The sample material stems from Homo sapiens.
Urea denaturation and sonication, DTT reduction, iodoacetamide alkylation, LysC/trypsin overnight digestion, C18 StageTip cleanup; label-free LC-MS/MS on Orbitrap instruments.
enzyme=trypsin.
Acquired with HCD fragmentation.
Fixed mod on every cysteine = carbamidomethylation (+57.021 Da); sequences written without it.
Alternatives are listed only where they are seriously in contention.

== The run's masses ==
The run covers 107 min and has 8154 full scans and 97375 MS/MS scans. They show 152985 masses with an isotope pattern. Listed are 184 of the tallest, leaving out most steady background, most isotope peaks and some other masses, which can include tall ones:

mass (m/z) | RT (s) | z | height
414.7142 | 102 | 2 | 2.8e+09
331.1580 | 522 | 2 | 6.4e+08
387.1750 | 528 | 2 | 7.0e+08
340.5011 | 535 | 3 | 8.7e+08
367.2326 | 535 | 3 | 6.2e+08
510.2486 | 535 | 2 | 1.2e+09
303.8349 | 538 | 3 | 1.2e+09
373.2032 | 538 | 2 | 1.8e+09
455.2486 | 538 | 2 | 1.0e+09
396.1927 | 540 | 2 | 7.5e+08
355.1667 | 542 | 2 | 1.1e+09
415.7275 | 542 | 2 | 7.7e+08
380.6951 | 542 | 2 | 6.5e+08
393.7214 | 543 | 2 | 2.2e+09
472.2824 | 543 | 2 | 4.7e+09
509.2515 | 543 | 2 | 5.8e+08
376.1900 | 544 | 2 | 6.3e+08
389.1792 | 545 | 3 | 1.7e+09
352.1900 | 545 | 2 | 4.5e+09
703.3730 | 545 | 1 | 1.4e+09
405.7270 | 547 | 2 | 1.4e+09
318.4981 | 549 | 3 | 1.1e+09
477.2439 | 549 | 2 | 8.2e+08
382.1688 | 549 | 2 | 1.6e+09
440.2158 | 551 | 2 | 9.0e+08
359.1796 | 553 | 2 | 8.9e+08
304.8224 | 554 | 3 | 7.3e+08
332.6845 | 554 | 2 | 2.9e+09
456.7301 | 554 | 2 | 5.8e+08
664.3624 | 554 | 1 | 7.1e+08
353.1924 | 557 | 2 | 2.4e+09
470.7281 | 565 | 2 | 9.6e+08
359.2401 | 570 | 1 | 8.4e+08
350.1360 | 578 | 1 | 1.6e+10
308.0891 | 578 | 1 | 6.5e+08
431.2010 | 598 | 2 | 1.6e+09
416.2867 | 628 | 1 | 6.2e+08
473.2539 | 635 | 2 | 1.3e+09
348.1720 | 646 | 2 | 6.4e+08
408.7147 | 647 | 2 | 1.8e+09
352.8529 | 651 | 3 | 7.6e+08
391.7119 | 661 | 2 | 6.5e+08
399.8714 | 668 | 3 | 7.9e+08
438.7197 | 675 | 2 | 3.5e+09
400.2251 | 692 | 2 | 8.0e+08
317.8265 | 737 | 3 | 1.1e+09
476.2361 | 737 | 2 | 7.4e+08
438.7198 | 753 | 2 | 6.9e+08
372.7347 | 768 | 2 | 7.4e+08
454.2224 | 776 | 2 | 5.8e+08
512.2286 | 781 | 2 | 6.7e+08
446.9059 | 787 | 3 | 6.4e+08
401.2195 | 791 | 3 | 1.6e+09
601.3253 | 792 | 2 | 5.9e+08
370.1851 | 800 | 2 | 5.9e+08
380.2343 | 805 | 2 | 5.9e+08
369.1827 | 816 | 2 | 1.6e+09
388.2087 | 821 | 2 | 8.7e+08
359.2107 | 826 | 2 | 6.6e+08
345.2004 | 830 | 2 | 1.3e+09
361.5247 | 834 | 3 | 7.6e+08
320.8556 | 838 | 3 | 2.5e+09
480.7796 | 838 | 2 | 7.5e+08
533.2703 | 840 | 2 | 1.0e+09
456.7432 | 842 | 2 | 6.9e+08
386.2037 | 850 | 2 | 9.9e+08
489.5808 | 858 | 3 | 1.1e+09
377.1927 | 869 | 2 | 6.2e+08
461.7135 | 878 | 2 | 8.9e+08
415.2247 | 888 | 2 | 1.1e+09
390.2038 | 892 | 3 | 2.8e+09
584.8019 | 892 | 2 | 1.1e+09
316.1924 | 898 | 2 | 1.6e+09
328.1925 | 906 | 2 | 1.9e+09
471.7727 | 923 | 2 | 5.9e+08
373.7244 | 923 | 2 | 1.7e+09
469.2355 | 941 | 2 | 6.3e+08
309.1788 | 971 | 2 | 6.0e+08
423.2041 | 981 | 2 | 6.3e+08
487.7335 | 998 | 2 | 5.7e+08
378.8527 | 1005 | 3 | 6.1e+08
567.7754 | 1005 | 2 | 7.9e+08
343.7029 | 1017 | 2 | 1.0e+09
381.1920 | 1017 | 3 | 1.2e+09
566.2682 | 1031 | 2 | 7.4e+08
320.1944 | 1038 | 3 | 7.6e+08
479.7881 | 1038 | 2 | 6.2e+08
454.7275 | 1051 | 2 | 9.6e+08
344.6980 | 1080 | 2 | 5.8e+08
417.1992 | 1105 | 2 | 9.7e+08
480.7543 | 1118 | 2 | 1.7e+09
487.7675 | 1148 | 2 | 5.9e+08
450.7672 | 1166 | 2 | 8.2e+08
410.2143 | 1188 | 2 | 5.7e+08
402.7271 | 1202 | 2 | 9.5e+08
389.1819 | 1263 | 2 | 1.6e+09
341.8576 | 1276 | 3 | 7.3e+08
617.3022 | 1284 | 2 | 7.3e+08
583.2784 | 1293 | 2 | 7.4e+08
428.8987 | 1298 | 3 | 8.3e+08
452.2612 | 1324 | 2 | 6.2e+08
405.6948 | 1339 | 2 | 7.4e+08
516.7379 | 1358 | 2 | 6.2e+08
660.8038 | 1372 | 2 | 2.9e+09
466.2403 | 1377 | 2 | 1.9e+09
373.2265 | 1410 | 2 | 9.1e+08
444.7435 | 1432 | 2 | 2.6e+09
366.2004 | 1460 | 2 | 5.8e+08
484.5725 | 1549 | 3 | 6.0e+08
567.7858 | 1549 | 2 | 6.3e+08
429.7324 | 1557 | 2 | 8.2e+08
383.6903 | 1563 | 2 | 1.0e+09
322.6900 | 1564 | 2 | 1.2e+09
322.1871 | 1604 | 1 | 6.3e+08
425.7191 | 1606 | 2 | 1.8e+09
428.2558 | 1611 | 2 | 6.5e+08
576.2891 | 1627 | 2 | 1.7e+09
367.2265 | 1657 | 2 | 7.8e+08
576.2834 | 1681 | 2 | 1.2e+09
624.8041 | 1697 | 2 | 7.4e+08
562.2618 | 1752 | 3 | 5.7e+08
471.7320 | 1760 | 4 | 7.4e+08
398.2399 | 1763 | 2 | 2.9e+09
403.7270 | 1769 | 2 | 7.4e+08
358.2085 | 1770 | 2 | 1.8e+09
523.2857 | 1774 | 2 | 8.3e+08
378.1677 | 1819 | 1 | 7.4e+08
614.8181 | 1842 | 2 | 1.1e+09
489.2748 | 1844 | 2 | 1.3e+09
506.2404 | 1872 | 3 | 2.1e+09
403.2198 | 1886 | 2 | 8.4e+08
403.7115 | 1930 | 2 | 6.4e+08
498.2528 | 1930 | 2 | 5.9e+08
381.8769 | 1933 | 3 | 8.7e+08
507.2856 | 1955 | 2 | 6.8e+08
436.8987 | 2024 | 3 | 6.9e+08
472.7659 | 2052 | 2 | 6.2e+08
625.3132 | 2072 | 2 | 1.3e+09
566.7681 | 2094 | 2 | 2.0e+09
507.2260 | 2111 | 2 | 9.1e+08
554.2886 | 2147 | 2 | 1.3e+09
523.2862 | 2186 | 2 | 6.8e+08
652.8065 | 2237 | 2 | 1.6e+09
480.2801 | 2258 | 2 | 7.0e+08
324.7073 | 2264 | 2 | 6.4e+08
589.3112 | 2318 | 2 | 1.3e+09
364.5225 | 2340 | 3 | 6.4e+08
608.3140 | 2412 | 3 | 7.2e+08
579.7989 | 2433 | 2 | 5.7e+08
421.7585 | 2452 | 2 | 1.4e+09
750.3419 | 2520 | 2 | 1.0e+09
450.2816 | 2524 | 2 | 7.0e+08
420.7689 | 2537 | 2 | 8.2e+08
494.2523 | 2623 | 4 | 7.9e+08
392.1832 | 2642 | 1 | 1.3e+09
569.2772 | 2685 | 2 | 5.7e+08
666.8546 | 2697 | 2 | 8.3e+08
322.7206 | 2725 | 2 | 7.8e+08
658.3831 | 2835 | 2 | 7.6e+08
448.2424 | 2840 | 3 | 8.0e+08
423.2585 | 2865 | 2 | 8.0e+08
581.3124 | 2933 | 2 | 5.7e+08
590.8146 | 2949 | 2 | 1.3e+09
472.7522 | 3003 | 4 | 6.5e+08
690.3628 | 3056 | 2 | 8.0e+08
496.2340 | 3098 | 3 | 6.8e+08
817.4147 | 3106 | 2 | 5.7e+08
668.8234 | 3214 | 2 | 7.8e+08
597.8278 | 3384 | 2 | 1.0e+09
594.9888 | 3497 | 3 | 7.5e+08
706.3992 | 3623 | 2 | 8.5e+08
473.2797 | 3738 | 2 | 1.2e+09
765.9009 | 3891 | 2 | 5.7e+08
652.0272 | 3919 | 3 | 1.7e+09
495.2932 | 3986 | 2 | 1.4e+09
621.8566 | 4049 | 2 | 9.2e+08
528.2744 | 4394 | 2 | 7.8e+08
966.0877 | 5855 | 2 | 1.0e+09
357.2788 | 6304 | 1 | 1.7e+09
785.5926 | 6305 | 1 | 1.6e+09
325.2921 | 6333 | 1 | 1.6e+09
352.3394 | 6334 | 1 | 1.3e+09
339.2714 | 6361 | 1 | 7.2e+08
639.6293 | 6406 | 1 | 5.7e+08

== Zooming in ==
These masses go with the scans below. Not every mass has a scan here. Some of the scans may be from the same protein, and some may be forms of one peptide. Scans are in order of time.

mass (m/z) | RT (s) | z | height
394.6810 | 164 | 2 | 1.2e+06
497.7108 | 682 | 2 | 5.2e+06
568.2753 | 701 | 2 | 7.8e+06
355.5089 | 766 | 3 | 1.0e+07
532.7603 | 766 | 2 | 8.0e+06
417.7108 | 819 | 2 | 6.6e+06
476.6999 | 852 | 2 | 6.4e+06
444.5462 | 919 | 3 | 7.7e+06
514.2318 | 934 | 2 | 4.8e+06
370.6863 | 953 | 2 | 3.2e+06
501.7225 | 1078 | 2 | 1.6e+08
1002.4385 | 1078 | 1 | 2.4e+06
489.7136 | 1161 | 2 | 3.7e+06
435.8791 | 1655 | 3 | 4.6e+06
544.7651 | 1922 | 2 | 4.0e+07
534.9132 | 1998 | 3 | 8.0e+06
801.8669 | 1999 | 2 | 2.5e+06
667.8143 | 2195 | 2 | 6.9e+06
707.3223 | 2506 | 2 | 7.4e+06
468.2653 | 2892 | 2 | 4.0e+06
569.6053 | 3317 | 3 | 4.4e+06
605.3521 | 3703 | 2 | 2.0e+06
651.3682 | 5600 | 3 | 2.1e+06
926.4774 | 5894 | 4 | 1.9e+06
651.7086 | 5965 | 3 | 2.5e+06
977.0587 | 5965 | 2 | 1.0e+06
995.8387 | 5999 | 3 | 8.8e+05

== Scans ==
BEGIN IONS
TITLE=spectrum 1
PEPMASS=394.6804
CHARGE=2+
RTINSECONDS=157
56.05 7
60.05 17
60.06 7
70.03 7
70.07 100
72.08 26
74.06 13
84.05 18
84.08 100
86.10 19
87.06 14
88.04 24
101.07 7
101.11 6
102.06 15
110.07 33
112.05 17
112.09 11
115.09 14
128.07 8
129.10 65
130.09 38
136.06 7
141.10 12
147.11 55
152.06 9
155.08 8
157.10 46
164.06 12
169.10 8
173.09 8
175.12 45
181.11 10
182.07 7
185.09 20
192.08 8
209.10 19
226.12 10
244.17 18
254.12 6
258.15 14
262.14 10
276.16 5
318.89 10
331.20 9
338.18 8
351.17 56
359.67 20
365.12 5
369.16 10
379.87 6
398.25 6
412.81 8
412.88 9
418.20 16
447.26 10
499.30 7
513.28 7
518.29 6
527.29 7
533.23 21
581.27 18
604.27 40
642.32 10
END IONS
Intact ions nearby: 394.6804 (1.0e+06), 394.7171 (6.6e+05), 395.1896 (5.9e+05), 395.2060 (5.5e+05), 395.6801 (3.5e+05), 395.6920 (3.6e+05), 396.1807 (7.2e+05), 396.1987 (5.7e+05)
Suggested sequence: SPADQDR
Match probability: 0.98
Alternative assignments: none
From: Signal recognition particle 19 kDa protein (SRP19, P09132) (or a close relative)
Interpreted peaks:
* 70.07 = imm(P)
* 351.17 = y6^2
* 157.10 = a2
* 175.12 = y1
* 604.27 = y5
* 88.04 = imm(D)
* 533.23 = y4
* 185.09 = b2
* 84.05 = imm(Q-NH3)
* 60.05 = a1
* 418.20 = y3
* 112.09 = imm(R-NH3)
* 101.07 = imm(Q)

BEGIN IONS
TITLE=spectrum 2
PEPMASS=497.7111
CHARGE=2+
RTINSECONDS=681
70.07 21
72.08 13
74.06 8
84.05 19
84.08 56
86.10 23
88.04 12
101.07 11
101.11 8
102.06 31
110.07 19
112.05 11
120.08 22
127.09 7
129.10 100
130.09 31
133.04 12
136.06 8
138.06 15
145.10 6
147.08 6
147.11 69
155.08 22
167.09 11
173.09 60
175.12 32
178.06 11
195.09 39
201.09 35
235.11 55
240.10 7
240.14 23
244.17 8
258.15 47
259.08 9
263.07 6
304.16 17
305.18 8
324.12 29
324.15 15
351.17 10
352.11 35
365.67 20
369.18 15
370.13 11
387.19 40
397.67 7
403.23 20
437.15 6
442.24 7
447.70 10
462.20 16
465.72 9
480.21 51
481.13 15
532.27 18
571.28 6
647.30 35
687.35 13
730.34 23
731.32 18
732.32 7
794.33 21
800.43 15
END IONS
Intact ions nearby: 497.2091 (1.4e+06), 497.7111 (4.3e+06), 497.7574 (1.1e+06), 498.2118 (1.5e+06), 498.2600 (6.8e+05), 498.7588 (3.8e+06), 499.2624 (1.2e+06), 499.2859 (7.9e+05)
Suggested sequence: AEM(+15.99)DEVER
Match probability: 0.99
Alternative assignments: none
From: Protein diaphanous homolog 1 (DIAPH1, O60610)
Interpreted peaks:
* 173.09 = a2
* 647.30 = y5
* 201.09 = b2
* 175.12 = y1
* 102.06 = imm(E)
* 730.34 = y6-CH4SO
* 794.33 = y6
* 365.67 = y6-CH4SO^2
* 403.23 = y3
* 84.05 = imm(E-H2O)
* 532.27 = y4
* 304.16 = y2
* 462.20 = y7^2
* 324.15 = y5^2
* 72.08 = imm(V)
* 88.04 = imm(D)
* 465.72 = p-CH4SO^2
* 397.67 = y6^2

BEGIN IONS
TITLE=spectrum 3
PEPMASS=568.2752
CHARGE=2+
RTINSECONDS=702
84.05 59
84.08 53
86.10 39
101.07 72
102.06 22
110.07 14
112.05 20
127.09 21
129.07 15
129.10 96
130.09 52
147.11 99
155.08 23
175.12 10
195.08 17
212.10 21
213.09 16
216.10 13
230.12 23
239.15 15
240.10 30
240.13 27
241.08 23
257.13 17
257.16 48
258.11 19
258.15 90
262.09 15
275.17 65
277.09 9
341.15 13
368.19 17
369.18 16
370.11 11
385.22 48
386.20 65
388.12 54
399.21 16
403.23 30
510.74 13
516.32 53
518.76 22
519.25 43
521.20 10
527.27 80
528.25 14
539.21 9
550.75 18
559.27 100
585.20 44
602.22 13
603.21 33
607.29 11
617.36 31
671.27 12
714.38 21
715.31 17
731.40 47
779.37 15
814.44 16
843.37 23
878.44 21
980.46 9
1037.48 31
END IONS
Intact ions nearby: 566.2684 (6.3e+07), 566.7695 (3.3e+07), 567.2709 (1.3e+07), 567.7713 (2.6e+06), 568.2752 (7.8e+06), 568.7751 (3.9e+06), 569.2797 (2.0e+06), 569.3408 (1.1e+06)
Suggested sequence: QEM(+15.99)NTLQQK
Match probability: 0.99
Alternative assignments: none
From: Structural maintenance of chromosomes protein 1A (SMC1A, Q14683)
Interpreted peaks:
* 559.27 = p-H2O^2
* 147.11 = y1
* 129.10 = y1-H2O
* 258.15 = y2-NH3
* 101.07 = a1
* 275.17 = y2
* 386.20 = y3-NH3
* 84.05 = imm(E-H2O)
* 388.12 = b3-NH3
* 516.32 = y4
* 84.08 = imm(K-NH3)
* 130.09 = y1-NH3
* 257.16 = y2-H2O
* 385.22 = y3-H2O
* 731.40 = y6
* 86.10 = imm(L/I)
* 603.21 = b5-NH3
* 617.36 = y5
* 240.10 = b2-H2O
* 403.23 = y3
* 843.37 = b7-H2O
* 241.08 = b2-NH3
* 230.12 = a2
* 102.06 = imm(E)
* 714.38 = y6-NH3
* 878.44 = y7
* 258.11 = b2
* 715.31 = b6-H2O
* 257.13 = internal QQ
* 814.44 = y7-CH4SO
* 262.09 = internal M(+15.99)N
* 341.15 = b3-CH4SO
* 216.10 = internal NT
* 602.22 = b5-H2O
* 277.09 = internal EM(+15.99)

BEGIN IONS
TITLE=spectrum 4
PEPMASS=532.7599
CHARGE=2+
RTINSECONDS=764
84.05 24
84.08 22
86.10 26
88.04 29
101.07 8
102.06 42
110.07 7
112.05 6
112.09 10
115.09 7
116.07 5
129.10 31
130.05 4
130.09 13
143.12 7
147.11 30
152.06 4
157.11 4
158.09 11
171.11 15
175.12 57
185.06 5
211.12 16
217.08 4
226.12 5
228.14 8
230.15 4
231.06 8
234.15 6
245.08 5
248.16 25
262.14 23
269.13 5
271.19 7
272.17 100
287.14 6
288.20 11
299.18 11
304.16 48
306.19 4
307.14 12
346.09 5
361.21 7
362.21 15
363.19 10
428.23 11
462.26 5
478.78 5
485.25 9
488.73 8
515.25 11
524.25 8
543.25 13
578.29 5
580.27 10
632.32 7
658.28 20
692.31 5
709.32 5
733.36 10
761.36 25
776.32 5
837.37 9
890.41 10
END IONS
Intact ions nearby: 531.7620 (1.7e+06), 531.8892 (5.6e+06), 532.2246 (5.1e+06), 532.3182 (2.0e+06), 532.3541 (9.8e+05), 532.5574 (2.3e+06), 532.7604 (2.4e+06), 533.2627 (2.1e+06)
Suggested sequence: ARQEFEER
Match probability: 0.99
Alternative assignments: none
From: Structural maintenance of chromosomes protein 1A (SMC1A, Q14683)
Interpreted peaks:
* 175.12 = y1
* 304.16 = y2
* 102.06 = imm(E)
* 761.36 = b6
* 84.05 = imm(E-H2O)
* 211.12 = b2-NH3
* 158.09 = y1-NH3
* 112.09 = imm(R-NH3)
* 733.36 = a6
* 890.41 = b7
* 580.27 = y4
* 837.37 = y6
* 485.25 = b4
* 488.73 = y7-NH3^2
* 228.14 = b2
* 524.25 = p-NH3^2
* 101.07 = imm(Q)
* 632.32 = b5
* 287.14 = y2-NH3
* 709.32 = y5
* 157.11 = y1-H2O
Likely also present: RAAEDDEDDDVDTK, 3+, precursor 531.89. Ions: y1 147.11, y2 248.16, b3 299.18, y3 363.19, b4 428.23, y4 462.26, b5 543.25, b6 658.28, y6 692.31

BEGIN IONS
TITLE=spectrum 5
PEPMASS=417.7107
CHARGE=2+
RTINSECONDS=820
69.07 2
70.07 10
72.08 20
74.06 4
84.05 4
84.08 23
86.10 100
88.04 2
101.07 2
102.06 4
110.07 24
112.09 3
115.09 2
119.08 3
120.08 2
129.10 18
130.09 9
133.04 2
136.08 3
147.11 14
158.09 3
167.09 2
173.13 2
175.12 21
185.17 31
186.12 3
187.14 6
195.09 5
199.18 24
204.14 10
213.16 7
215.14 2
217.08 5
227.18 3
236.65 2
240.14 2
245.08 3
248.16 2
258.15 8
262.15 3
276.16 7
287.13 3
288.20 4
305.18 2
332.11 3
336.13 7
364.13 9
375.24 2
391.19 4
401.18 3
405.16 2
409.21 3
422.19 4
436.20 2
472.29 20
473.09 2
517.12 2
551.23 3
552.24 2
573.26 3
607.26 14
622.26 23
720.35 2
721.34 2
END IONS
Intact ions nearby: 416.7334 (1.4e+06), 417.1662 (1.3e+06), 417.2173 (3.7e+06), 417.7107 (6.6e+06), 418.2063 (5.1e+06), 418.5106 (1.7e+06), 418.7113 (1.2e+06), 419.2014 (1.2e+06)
Suggested sequence: LVAECSR
Match probability: 0.99
Alternative assignments: none
From: Queuine tRNA-ribosyltransferase catalytic subunit 1 (QTRT1, Q9BXR0)
Interpreted peaks:
* 86.10 = imm(L/I)
* 185.17 = a2
* 622.26 = y5
* 175.12 = y1
* 72.08 = imm(V)
* 213.16 = b2
* 84.05 = imm(E-H2O)
* 102.06 = imm(E)
* 422.19 = y3
* 262.15 = y2
* 158.09 = y1-NH3
* 551.23 = y4
* 112.09 = imm(R-NH3)
* 133.04 = imm(C(cam))
* 405.16 = y3-NH3

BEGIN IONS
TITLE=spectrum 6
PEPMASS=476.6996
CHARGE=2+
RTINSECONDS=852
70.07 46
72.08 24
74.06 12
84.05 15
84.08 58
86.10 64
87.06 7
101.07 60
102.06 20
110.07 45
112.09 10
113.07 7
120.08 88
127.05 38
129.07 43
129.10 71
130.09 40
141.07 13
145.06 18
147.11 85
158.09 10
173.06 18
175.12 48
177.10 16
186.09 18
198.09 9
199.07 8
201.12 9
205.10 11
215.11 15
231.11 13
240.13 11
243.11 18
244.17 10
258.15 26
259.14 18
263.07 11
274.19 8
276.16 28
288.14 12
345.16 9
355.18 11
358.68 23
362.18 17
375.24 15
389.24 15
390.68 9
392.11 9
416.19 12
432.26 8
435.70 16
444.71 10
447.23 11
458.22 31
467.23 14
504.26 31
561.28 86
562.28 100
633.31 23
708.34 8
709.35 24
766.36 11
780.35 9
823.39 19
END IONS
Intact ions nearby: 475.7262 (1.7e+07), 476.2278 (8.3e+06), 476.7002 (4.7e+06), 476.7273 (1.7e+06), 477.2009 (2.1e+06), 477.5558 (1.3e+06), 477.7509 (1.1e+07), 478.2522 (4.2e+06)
Suggested sequence: GDM(+15.99)DELEK
Match probability: 0.99
Alternative assignments: none
From: Structural maintenance of chromosomes protein 1A (SMC1A, Q14683)
Interpreted peaks:
* 147.11 = y1
* 129.10 = y1-H2O
* 86.10 = imm(L/I)
* 84.08 = imm(K-NH3)
* 130.09 = y1-NH3
* 276.16 = y2
* 258.15 = y2-H2O
* 633.31 = y5
* 358.68 = y6-CH4SO^2
* 102.06 = imm(E)
* 145.06 = a2
* 173.06 = b2
* 84.05 = imm(E-H2O)
* 389.24 = y3
* 444.71 = p-CH4SO^2
* 392.11 = internal M(+15.99)DE
* 780.35 = y6
* 390.68 = y6^2

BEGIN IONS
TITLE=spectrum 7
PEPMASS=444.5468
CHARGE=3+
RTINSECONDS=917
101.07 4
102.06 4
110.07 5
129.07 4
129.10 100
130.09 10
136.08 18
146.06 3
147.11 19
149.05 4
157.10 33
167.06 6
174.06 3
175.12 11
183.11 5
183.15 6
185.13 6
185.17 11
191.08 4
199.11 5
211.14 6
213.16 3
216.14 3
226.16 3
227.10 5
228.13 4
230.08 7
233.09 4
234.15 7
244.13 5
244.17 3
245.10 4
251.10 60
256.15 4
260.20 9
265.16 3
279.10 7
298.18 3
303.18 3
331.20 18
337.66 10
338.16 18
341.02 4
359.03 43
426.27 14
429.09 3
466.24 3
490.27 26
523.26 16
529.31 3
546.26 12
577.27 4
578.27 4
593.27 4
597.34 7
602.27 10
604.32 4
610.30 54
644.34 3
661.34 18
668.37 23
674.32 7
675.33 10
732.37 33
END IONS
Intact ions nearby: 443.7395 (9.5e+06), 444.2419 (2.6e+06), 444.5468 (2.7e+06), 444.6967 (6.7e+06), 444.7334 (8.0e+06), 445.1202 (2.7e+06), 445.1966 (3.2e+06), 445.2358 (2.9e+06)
Suggested sequence: KPEDW(+31.99)DERPK
Match probability: 0.35
Alternative assignments: none
From: Calnexin (CANX, P27824), if the peptide is right
Interpreted peaks:
* 129.10 = y1-H2O
* 147.11 = y1
* 602.27 = y9^2
* 130.09 = y1-NH3
* 227.10 = b4-NH3^2
* 593.27 = b9^2
* 256.15 = y4-H2O^2
* 102.06 = imm(E)
* 244.17 = y2
* 529.31 = y4
* 644.34 = y5
* 226.16 = b2
* 265.16 = y4^2

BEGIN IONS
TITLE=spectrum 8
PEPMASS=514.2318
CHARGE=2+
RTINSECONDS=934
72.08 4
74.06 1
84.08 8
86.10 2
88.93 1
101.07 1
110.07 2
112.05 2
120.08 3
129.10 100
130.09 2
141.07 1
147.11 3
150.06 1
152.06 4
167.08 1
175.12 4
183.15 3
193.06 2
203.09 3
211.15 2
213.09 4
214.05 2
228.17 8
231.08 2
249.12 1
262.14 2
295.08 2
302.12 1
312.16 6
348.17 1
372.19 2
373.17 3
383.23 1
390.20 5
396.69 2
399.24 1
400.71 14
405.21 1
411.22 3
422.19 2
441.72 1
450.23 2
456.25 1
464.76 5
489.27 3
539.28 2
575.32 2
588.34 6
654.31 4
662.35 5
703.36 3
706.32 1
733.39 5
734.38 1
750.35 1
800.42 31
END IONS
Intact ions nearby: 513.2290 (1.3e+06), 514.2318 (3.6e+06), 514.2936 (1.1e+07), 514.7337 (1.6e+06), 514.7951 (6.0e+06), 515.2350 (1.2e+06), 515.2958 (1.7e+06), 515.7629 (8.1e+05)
Suggested sequence: M(+15.99)M(+15.99)ASGLTER
Match probability: 0.90
Alternative assignments: none
From: ATP-binding cassette sub-family F member 2 (ABCF2, Q9UG63)
Interpreted peaks:
* 662.35 = y6
* 733.39 = y7
* 175.12 = y1
* 295.08 = b2
* 86.10 = imm(L/I)
* 575.32 = y5
* 231.08 = b2-CH4SO
* 74.06 = imm(T)
* 405.21 = y3
* 302.12 = b3-CH4SO
Likely also present: VKPDVVQDK, 2+, precursor 514.29. Ions: y1 147.11, b2 228.17, y2 262.14, y3 390.20, y4 489.27, y5 588.34, y6 703.36, y7 800.42

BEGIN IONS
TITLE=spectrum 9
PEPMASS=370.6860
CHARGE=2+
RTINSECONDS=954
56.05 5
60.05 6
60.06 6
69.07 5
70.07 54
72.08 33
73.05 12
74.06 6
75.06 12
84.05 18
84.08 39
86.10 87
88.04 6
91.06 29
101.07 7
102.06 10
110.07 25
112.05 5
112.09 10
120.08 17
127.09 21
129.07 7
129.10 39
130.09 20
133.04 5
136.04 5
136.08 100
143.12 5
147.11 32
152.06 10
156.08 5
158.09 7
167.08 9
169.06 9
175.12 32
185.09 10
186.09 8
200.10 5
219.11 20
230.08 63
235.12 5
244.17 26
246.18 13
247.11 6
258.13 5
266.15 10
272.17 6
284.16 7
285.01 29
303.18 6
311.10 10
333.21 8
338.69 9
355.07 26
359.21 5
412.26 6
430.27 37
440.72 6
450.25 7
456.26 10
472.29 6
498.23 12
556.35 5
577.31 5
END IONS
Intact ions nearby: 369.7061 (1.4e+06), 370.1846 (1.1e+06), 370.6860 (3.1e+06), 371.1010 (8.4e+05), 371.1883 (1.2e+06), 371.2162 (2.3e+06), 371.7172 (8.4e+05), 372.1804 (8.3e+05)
Suggested sequence: no confident match

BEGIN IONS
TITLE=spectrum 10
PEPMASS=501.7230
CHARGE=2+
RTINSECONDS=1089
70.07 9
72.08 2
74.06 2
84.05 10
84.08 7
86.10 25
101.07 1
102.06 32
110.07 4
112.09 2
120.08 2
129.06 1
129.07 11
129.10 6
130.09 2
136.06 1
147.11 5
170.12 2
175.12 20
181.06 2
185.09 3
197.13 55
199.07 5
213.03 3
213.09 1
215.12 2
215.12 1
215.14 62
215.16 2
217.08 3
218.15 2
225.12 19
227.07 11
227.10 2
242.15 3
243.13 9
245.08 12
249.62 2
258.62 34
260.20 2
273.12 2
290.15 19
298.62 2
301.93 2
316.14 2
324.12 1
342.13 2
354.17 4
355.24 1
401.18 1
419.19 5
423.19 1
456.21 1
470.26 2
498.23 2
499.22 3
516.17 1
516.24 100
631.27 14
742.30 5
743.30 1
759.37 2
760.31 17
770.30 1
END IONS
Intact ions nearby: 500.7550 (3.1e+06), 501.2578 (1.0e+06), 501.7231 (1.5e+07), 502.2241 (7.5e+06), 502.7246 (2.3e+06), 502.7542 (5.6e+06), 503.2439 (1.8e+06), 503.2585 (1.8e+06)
Suggested sequence: EIEDPEDR
Match probability: 0.99
Alternative assignments: none
From: Calnexin (CANX, P27824)
Interpreted peaks:
* 516.24 = y4
* 215.14 = a2
* 258.62 = y4^2
* 102.06 = a1
* 86.10 = imm(L/I)
* 175.12 = y1
* 290.15 = y2
* 225.12 = b2-H2O
* 760.31 = y6
* 631.27 = y5
* 245.08 = internal ED
* 227.07 = internal ED-H2O
* 84.05 = imm(E-H2O)
* 243.13 = b2
* 70.07 = imm(P)
* 742.30 = y6-H2O
* 419.19 = y3
* 354.17 = b3-H2O
* 499.22 = y4-NH3
* 185.09 = internal DP-CO
* 217.08 = internal ED-CO
* 249.62 = y4-H2O^2
* 316.14 = y5^2
* 498.23 = y4-H2O
* 342.13 = internal EDP
* 227.10 = internal PE
* 112.09 = imm(R-NH3)
* 273.12 = y2-NH3
* 401.18 = y3-H2O
* 324.12 = internal EDP-H2O
* 213.09 = internal DP

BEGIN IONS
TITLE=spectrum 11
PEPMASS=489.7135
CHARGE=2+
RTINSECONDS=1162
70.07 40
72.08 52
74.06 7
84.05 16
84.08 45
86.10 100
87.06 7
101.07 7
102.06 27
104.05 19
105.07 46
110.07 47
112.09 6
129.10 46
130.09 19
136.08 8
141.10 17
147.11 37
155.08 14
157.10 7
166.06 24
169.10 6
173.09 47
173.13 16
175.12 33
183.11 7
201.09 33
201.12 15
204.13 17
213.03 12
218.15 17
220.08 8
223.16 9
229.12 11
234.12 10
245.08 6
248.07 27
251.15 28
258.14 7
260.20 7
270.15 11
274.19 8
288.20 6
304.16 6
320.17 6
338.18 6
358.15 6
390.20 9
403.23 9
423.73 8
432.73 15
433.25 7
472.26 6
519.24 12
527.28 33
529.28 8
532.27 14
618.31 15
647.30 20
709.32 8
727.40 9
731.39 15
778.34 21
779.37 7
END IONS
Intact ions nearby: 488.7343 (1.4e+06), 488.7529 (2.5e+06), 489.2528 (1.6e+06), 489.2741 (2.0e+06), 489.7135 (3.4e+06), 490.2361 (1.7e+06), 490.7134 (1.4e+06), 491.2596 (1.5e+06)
Against scan 2, the neutral mass is about 16.00 Da lighter. Recurring here: scan 2's b2, y1, y2, y3, y4 and y5. Shifted by that mass: scan 2's y6 to 778.34.
Suggested sequence: AEMDEVER
Match probability: 0.99
Alternative assignments: none
From: Protein diaphanous homolog 1 (DIAPH1, O60610)
Interpreted peaks:
* 72.08 = imm(V)
* 173.09 = a2
* 175.12 = y1
* 201.09 = b2
* 102.06 = imm(E)
* 778.34 = y6
* 647.30 = y5
* 104.05 = imm(M)
* 84.05 = imm(E-H2O)
* 532.27 = y4
* 403.23 = y3
* 304.16 = y2
* 112.09 = imm(R-NH3)
Likely also present: SCLVEGDAK, 2+, precursor 489.73. Ions: y1 147.11, y2 218.15, b2 248.07, y4 390.20, y5 519.24, y6 618.31, y7 731.39

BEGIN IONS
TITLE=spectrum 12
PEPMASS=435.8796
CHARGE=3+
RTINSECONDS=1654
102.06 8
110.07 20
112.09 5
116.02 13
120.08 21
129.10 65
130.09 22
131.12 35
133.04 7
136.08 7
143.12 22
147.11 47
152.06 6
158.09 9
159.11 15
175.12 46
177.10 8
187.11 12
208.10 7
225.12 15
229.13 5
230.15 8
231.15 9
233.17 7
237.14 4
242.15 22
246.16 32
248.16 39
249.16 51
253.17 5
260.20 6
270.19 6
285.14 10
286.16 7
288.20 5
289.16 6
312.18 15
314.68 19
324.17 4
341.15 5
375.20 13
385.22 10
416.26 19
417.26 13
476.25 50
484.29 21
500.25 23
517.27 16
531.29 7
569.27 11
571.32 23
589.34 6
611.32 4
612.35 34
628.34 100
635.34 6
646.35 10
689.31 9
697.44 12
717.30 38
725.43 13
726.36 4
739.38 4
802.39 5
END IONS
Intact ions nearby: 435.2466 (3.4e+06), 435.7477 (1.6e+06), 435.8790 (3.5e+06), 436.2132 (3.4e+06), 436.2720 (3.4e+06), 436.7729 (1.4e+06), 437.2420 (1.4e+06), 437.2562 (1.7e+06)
Suggested sequence: RLDDCGLTEAR
Match probability: 0.99
Alternative assignments: none
From: Ribonuclease inhibitor (RNH1, P13489)
Interpreted peaks:
* 628.34 = y6-H2O
* 476.25 = y4
* 175.12 = y1
* 717.30 = b6
* 246.16 = y2
* 500.25 = b4
* 571.32 = y5-H2O
* 314.68 = y6-H2O^2
* 375.20 = y3
* 646.35 = y6
* 385.22 = b3
* 689.31 = a6
* 158.09 = y1-NH3
* 102.06 = imm(E)
* 133.04 = imm(C(cam))
* 286.16 = y5-H2O^2
* 589.34 = y5
* 270.19 = b2
* 112.09 = imm(R-NH3)
* 253.17 = b2-NH3
* 229.13 = y2-NH3

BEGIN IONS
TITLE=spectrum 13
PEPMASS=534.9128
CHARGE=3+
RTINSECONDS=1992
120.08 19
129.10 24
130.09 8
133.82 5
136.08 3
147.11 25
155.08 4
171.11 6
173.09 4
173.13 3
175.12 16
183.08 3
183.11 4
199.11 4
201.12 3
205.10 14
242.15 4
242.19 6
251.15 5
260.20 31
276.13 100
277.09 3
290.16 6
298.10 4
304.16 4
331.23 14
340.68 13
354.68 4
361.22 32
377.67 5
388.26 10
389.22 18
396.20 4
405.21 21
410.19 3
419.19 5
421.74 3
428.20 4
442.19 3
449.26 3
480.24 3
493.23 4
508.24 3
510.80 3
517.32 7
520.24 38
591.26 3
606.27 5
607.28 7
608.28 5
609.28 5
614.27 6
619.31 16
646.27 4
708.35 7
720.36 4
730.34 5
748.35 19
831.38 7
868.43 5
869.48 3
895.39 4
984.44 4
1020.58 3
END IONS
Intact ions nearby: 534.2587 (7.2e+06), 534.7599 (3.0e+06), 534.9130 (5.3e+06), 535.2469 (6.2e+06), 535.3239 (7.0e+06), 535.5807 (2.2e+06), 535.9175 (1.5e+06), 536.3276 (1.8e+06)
Suggested sequence: TPLHCVM(+15.99)EVDTER
Match probability: 0.99
Alternative assignments: none
From: ATP-binding cassette sub-family F member 2 (ABCF2, Q9UG63)
Interpreted peaks:
* 520.24 = y4
* 405.21 = y3
* 748.35 = y6
* 175.12 = y1
* 619.31 = y5
* 708.35 = b6
* 831.38 = y7-CH4SO
* 614.27 = y10-CH4SO^2
* 171.11 = a2
* 609.28 = b5
* 730.34 = y6-H2O
* 419.19 = b7-H2O^2
* 428.20 = b7^2
* 354.68 = b6^2
* 895.39 = y7
* 304.16 = y2
* 646.27 = y10^2
* 199.11 = b2
* 984.44 = b8
* 449.26 = b4
* 508.24 = internal PLHC

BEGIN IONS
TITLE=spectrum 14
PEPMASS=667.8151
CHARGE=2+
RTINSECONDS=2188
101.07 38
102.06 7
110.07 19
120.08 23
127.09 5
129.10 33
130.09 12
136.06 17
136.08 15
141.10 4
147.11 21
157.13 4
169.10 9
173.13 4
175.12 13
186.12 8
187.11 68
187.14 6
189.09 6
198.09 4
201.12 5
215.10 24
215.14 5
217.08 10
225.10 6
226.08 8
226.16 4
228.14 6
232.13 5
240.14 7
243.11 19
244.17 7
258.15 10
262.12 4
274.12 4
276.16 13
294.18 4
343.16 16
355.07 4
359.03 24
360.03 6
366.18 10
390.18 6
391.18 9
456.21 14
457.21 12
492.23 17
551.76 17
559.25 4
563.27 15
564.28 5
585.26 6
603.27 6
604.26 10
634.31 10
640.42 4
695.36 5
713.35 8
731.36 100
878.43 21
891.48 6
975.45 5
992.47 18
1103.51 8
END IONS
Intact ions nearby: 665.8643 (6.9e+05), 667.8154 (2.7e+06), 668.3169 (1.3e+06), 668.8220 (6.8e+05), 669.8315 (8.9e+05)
Suggested sequence: DVQNFPAATDEK
Match probability: 0.99
Alternative assignments: none
From: Protein diaphanous homolog 1 (DIAPH1, O60610)
Interpreted peaks:
* 731.36 = y7
* 187.11 = a2
* 101.07 = imm(Q)
* 129.10 = y1-H2O
* 215.10 = b2
* 120.08 = imm(F)
* 878.43 = y8
* 147.11 = y1
* 243.11 = internal QN
* 992.47 = y9
* 551.76 = y10-H2O^2
* 492.23 = y4
* 343.16 = b3
* 563.27 = y5
* 456.21 = internal PAATD
* 276.16 = y2
* 457.21 = b4
* 130.09 = y1-NH3
* 258.15 = y2-H2O
* 634.31 = y6
* 366.18 = y7^2
* 217.08 = internal TD
* 169.10 = internal PA
* 391.18 = y3
* 1103.51 = y10-NH3
* 713.35 = y7-H2O
* 102.06 = imm(E)
* 240.14 = internal PAA
* 585.26 = internal PAATDE
* 228.14 = internal VQ
* 390.18 = internal QNF
* 189.09 = internal TD-CO
* 975.45 = y9-NH3
* 262.12 = internal NF
* 141.10 = internal PA-CO

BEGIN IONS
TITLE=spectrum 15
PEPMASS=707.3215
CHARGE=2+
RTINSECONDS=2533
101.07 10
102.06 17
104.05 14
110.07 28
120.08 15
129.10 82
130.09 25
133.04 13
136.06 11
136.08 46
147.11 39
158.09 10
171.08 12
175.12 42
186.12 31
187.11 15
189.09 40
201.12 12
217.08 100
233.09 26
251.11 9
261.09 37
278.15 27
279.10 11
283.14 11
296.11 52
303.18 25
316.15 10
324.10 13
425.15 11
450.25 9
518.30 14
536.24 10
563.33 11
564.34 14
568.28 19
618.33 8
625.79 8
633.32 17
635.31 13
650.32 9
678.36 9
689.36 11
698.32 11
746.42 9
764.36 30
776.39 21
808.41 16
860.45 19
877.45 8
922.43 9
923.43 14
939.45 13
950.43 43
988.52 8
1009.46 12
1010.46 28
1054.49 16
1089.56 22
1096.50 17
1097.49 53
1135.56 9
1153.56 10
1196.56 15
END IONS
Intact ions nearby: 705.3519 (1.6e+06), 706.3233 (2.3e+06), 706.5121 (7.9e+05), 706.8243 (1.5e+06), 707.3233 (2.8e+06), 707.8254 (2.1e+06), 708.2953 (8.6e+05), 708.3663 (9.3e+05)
Suggested sequence: YDGKWEVEEMK
Match probability: 0.99
Alternative assignments: none
From: Calnexin (CANX, P27824)
Interpreted peaks:
* 129.10 = y1-H2O
* 136.08 = imm(Y)
* 950.43 = y7
* 147.11 = y1
* 261.09 = b2-H2O
* 764.36 = y6
* 278.15 = y2
* 130.09 = y1-NH3
* 568.28 = y9^2
* 102.06 = imm(E)
* 104.05 = imm(M)
* 635.31 = y5
* 698.32 = p-H2O^2
* 536.24 = y4
* 251.11 = a2
* 1135.56 = y9
* 625.79 = y10^2

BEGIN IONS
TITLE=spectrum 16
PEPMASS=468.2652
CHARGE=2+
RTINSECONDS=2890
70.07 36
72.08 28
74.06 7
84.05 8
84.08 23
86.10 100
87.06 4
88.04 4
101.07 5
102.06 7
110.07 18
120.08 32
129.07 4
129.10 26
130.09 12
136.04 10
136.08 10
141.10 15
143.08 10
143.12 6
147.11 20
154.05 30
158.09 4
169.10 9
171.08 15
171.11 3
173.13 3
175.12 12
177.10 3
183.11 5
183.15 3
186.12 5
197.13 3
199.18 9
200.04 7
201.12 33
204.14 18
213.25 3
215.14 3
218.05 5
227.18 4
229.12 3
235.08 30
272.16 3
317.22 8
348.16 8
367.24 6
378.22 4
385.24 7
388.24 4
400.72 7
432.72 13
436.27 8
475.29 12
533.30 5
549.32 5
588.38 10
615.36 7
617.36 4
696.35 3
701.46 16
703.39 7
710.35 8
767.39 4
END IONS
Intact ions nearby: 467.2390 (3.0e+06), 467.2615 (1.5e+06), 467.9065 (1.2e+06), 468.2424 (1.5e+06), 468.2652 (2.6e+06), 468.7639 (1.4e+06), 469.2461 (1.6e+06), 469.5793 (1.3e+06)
Suggested sequence: SM(+15.99)LLSAIGK
Match probability: 0.99
Alternative assignments: none
From: ATP-binding cassette sub-family F member 2 (ABCF2, Q9UG63)
Interpreted peaks:
* 86.10 = imm(L/I)
* 235.08 = b2
* 129.10 = y1-H2O
* 84.08 = imm(K-NH3)
* 147.11 = y1
* 204.14 = y2
* 701.46 = y7
* 171.08 = b2-CH4SO
* 130.09 = y1-NH3
* 475.29 = y5
* 588.38 = y6
* 317.22 = y3
* 436.27 = p-CH4SO^2
* 348.16 = b3
* 385.24 = internal LLSA
* 186.12 = y2-H2O
* 272.16 = internal LSA

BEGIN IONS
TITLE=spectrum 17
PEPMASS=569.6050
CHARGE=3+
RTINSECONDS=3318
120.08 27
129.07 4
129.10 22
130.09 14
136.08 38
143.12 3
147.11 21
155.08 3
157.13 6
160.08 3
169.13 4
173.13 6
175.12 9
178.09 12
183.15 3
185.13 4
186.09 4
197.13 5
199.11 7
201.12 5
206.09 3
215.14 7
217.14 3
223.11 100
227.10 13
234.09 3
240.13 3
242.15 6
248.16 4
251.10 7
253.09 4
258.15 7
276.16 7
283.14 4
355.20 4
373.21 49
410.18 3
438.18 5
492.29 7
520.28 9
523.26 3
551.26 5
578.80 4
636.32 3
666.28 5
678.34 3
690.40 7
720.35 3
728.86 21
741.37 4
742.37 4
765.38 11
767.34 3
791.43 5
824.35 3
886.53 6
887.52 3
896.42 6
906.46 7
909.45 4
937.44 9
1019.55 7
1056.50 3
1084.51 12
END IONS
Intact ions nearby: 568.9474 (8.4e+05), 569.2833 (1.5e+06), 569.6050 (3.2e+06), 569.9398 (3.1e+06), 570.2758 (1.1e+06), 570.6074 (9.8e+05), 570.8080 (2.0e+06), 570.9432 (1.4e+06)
Suggested sequence: SYGQDHLDTGLFPEK
Match probability: 0.99
Alternative assignments: none
From: Sodium-dependent multivitamin transporter (SLC5A6, Q9Y289)
Interpreted peaks:
* 223.11 = a2
* 373.21 = y3
* 136.08 = imm(Y)
* 120.08 = imm(F)
* 129.10 = y1-H2O
* 728.86 = y13^2
* 147.11 = y1
* 130.09 = y1-NH3
* 227.10 = internal PE
* 520.28 = y4
* 199.11 = internal PE-CO
* 1019.55 = y9
* 258.15 = y2-H2O
* 906.46 = y8
* 251.10 = b2
* 276.16 = y2
* 791.43 = y7
* 438.18 = internal GQDH
* 578.80 = y10^2
* 355.20 = y3-H2O
* 186.09 = internal GQ
* 253.09 = internal DH
* 636.32 = y11^2
* 720.35 = y13-NH3^2

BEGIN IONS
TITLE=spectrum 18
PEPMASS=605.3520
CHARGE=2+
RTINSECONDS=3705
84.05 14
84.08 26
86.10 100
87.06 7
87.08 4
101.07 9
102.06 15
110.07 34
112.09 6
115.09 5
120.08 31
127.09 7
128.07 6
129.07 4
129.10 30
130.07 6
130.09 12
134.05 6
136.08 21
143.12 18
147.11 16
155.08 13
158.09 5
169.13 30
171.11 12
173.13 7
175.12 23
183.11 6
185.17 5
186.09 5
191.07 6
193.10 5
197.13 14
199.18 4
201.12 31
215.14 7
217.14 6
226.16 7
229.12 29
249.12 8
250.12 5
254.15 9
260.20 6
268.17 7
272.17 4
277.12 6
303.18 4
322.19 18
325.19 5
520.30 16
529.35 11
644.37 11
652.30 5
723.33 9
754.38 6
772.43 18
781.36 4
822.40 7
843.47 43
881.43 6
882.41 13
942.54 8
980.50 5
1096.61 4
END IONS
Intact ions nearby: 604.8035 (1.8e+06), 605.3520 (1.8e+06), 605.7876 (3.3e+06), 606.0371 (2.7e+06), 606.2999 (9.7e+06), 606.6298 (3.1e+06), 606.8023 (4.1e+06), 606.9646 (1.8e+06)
Suggested sequence: IGPVAQDLLQR
Match probability: 0.99
Alternative assignments: none
From: Ribosomal protein S6 kinase alpha-4 (RPS6KA4, O75676)
Interpreted peaks:
* 86.10 = imm(L/I)
* 843.47 = y7
* 175.12 = y1
* 143.12 = a2
* 772.43 = y6
* 520.30 = y9^2
* 84.05 = imm(Q-NH3)
* 171.11 = b2
* 529.35 = y4
* 644.37 = y5
* 254.15 = internal GPV
* 101.07 = imm(Q)
* 942.54 = y8
* 268.17 = b3
* 112.09 = imm(R-NH3)
* 325.19 = internal GPVA
* 158.09 = y1-NH3
* 303.18 = y2
* 1096.61 = y10

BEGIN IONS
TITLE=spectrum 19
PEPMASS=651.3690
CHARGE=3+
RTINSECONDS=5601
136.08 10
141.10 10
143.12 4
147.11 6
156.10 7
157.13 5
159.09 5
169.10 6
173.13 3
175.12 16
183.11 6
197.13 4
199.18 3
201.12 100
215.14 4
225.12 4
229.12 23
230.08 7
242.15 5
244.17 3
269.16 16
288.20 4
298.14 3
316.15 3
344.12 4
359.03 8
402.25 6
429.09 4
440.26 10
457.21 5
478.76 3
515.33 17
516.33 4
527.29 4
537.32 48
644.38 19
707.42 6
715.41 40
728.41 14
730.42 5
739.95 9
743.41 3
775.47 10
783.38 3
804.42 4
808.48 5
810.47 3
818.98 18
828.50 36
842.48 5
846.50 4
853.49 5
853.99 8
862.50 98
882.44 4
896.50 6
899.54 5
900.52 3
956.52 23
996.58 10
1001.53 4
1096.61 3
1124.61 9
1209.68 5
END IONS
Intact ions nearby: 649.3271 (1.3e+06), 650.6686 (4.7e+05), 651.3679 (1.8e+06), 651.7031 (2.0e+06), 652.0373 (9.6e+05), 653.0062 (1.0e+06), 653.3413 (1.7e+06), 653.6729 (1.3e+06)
Suggested sequence: DISSALRVNPALAELNLR
Match probability: 0.99
Alternative assignments: none
From: Ribonuclease inhibitor (RNH1, P13489)
Interpreted peaks:
* 201.12 = a2
* 862.50 = y16^2
* 715.41 = y6
* 828.50 = y7
* 956.52 = b9
* 229.12 = b2
* 644.38 = y5
* 818.98 = y15^2
* 515.33 = y4
* 175.12 = y1
* 141.10 = internal PA-CO
* 996.58 = y9
* 775.47 = y14^2
* 1124.61 = b11
* 739.95 = y13^2
* 853.99 = y16-NH3^2
* 169.10 = internal PA
* 402.25 = y3
* 1209.68 = y11
* 899.54 = y8
* 853.49 = y16-H2O^2
* 842.48 = b8
* 527.29 = b10^2
* 288.20 = y2
* 743.41 = b7
* 1096.61 = a11
* 316.15 = b3
* 298.14 = b3-H2O
* 478.76 = b9^2

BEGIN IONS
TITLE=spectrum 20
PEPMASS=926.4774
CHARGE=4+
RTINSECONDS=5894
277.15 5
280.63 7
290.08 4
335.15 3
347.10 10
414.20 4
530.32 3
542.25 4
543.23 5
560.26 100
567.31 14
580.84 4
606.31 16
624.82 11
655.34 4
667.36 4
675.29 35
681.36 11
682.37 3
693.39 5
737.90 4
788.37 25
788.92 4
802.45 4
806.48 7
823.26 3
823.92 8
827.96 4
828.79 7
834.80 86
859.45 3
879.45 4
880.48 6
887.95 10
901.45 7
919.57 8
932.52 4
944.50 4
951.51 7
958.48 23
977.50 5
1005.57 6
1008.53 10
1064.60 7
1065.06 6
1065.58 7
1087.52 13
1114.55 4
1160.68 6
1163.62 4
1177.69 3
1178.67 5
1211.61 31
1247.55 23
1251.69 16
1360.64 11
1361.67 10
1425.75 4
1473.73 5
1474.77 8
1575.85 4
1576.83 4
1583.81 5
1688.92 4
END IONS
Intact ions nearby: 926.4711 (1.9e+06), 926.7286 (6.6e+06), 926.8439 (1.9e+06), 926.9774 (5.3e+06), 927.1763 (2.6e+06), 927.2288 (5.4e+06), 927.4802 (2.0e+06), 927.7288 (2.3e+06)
Suggested sequence: TLPTLQELHLSDNLLGDAGLQLLCEGLLDPQCR
Match probability: 0.90
Alternative assignments: none
From: Ribonuclease inhibitor (RNH1, P13489)
Interpreted peaks:
* 560.26 = y4
* 675.29 = y5
* 788.37 = y6
* 1247.55 = y10
* 958.48 = y8
* 1087.52 = y9
* 1360.64 = y11
* 347.10 = internal CEG
* 901.45 = y7
* 280.63 = y4^2
* 543.23 = y4-NH3
* 1473.73 = y12
* 542.25 = y4-H2O
* 1575.85 = b14
* 1688.92 = b15
* 1163.62 = b22-NH3^2
* 335.15 = y2
Likely also present: YLPPATQVVLISATLPHEILEMTNK, 3+, precursor 926.84. Ions: b2 277.15, y8 977.50, y9 1114.55, y10 1211.61, y12 1425.75, y14 1583.81

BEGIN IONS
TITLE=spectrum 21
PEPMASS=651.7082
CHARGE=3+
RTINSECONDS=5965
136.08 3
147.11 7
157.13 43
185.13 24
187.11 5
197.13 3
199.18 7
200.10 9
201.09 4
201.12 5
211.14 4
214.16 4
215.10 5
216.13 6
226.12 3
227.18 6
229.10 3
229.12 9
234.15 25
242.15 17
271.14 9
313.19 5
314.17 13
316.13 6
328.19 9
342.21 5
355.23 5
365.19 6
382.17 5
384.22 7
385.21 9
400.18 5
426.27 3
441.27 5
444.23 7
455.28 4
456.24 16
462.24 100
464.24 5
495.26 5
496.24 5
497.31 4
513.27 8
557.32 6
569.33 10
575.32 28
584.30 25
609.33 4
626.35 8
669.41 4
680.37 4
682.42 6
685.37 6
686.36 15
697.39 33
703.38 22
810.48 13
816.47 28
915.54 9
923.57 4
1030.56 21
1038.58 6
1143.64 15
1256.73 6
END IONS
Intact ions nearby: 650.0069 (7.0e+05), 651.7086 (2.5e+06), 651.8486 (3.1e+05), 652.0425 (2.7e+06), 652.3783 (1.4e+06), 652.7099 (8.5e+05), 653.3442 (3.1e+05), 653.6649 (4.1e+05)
Suggested sequence: ALEAAQIIIDVLQLPMSK
Match probability: 0.99
Alternative assignments: none
From: Pseudouridine-5'-phosphatase (PUDP, Q08623)
Interpreted peaks:
* 462.24 = y4
* 157.13 = a2
* 697.39 = b7
* 575.32 = y5
* 816.47 = y7
* 584.30 = b6
* 234.15 = y2
* 185.13 = b2
* 703.38 = y6
* 1030.56 = y9
* 242.15 = internal QI
* 456.24 = b5
* 686.36 = y6-NH3
* 1143.64 = y10
* 810.48 = b8
* 314.17 = b3
* 385.21 = b4
* 271.14 = internal AAQ
* 915.54 = y8
* 200.10 = internal AQ
* 328.19 = internal IDV
* 384.22 = internal AAQI
* 444.23 = y4-H2O
* 199.18 = internal II-CO
* 147.11 = y1
* 685.37 = y6-H2O
* 316.13 = internal PMS
* 365.19 = y3
* 216.13 = y2-H2O
* 1038.58 = b10
* 227.18 = internal II
* 1256.73 = y11
* 557.32 = y5-H2O
* 441.27 = internal IIDV
* 187.11 = internal DV-CO
* 355.23 = internal QII
* 313.19 = internal AQI
* 400.18 = internal EAAQ
* 215.10 = internal DV
* 214.16 = internal QI-CO
* 680.37 = b7-NH3
* 455.28 = internal IIID
* 211.14 = internal LP
* 201.09 = internal EA
* 923.57 = b9
* 426.27 = internal AQII
* 229.10 = internal PM

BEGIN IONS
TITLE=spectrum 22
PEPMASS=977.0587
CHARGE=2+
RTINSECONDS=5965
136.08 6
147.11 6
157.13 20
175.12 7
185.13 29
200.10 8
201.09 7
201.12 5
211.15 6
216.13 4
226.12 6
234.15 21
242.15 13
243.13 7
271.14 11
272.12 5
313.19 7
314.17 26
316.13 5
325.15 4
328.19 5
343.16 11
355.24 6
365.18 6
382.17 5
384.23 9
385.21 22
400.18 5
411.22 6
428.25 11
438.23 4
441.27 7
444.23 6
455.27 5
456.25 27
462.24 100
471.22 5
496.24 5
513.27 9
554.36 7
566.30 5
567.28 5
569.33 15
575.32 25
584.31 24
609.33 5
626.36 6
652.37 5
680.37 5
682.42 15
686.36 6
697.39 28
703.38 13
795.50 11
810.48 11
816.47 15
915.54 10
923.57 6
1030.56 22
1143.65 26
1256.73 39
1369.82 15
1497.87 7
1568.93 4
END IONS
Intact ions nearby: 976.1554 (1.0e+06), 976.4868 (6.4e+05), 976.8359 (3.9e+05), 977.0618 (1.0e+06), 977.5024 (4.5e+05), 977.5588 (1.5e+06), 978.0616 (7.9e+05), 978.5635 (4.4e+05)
The same neutral mass as scan 21, at another charge and at about the same time. Shared peaks include scan 21's y4, y5, y6, y7, y8, y9, y10 and y11.
Suggested sequence: ALEAAQIIIDVLQLPMSK
Match probability: 0.99
Alternative assignments: none
From: Pseudouridine-5'-phosphatase (PUDP, Q08623)
Interpreted peaks:
* 462.24 = y4
* 1256.73 = y11
* 185.13 = b2
* 697.39 = b7
* 456.25 = b5
* 314.17 = b3
* 1143.65 = y10
* 575.32 = y5
* 584.31 = b6
* 385.21 = b4
* 1030.56 = y9
* 234.15 = y2
* 157.13 = a2
* 816.47 = y7
* 1369.82 = y12
* 703.38 = y6
* 242.15 = internal QI
* 271.14 = internal AAQ
* 810.48 = b8
* 428.25 = a5
* 915.54 = y8
* 384.23 = internal AAQI
* 200.10 = internal AQ
* 1497.87 = y13
* 441.27 = internal IIDV
* 243.13 = internal LE
* 201.09 = internal EA
* 313.19 = internal AQI
* 686.36 = y6-NH3
* 365.18 = y3
* 147.11 = y1
* 355.24 = internal QII
* 211.15 = internal LP
* 444.23 = y4-H2O
* 567.28 = b6-NH3
* 316.13 = internal PMS
* 680.37 = b7-NH3
* 272.12 = internal EAA
* 566.30 = b6-H2O
* 328.19 = internal IDV
* 216.13 = y2-H2O
* 438.23 = b5-H2O

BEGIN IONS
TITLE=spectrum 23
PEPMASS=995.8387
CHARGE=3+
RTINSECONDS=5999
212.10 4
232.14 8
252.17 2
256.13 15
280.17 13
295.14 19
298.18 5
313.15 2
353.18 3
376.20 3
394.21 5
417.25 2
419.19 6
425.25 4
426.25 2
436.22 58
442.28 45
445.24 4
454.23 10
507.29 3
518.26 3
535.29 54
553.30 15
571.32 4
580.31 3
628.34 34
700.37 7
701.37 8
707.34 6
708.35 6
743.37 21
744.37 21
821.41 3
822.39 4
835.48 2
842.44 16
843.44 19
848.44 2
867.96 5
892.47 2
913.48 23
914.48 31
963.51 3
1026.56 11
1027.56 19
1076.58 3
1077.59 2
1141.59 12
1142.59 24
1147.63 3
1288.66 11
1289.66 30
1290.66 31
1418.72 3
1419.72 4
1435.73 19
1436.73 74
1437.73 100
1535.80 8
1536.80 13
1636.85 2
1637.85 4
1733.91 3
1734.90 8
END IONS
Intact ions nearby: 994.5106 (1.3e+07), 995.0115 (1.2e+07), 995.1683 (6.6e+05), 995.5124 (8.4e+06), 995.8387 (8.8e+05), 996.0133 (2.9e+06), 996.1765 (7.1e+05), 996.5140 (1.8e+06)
Suggested sequence: no reliable match

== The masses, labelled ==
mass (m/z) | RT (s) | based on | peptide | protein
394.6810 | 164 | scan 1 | SPADQDR | SRP19 (or a close relative)
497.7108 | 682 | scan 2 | AEM(+15.99)DEVER | DIAPH1
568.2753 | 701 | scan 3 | QEM(+15.99)NTLQQK | SMC1A
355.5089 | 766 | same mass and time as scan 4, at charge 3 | ARQEFEER | SMC1A
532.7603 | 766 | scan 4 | ARQEFEER | SMC1A
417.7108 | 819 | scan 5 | LVAECSR | QTRT1
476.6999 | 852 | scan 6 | GDM(+15.99)DELEK | SMC1A
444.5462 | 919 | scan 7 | KPEDW(+31.99)DERPK (only a guess) | CANX, if the peptide is right
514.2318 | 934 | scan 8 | M(+15.99)M(+15.99)ASGLTER | ABCF2
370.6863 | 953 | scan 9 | unknown | -
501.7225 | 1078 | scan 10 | EIEDPEDR | CANX
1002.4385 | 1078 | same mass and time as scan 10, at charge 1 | EIEDPEDR | CANX
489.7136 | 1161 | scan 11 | AEMDEVER | DIAPH1
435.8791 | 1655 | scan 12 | RLDDCGLTEAR | RNH1
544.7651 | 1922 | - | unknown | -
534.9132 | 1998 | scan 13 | TPLHCVM(+15.99)EVDTER | ABCF2
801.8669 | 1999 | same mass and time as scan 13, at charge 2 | TPLHCVM(+15.99)EVDTER | ABCF2
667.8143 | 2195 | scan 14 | DVQNFPAATDEK | DIAPH1
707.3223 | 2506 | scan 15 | YDGKWEVEEMK | CANX
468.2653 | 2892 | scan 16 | SM(+15.99)LLSAIGK | ABCF2
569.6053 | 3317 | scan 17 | SYGQDHLDTGLFPEK | SLC5A6
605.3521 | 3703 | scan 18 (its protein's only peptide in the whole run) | IGPVAQDLLQR | RPS6KA4 (rests on one peptide)
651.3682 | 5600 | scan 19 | DISSALRVNPALAELNLR | RNH1
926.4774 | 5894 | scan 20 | TLPTLQELHLSDNLLGDAGLQLLCEGLLDPQCR | RNH1
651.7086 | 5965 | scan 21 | ALEAAQIIIDVLQLPMSK | PUDP
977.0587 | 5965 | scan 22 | ALEAAQIIIDVLQLPMSK | PUDP
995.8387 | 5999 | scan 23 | unknown | -

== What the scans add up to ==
- Scans 2, 11 and 14: 2 peptides of Protein diaphanous homolog 1 (DIAPH1, O60610). These scans cover residues 287-294 and 1072-1083 of its 1272 residues.
- Scans 3, 4 and 6: 3 peptides of Structural maintenance of chromosomes protein 1A (SMC1A, Q14683). These scans cover residues 331-338, 346-353 and 1001-1009 of its 1233 residues.
- Scans 8, 13 and 16: 3 peptides of ATP-binding cassette sub-family F member 2 (ABCF2, Q9UG63). These scans cover residues 125-133, 157-169 and 366-374 of its 623 residues.
- Scans 10 and 15: 2 peptides of Calnexin (CANX, P27824). These scans cover residues 100-110 and 275-282 of its 592 residues. Scan 7 may belong here too.
- Scans 12, 19 and 20: 3 peptides of Ribonuclease inhibitor (RNH1, P13489). These scans cover residues 34-44, 47-64 and 111-143 of its 461 residues.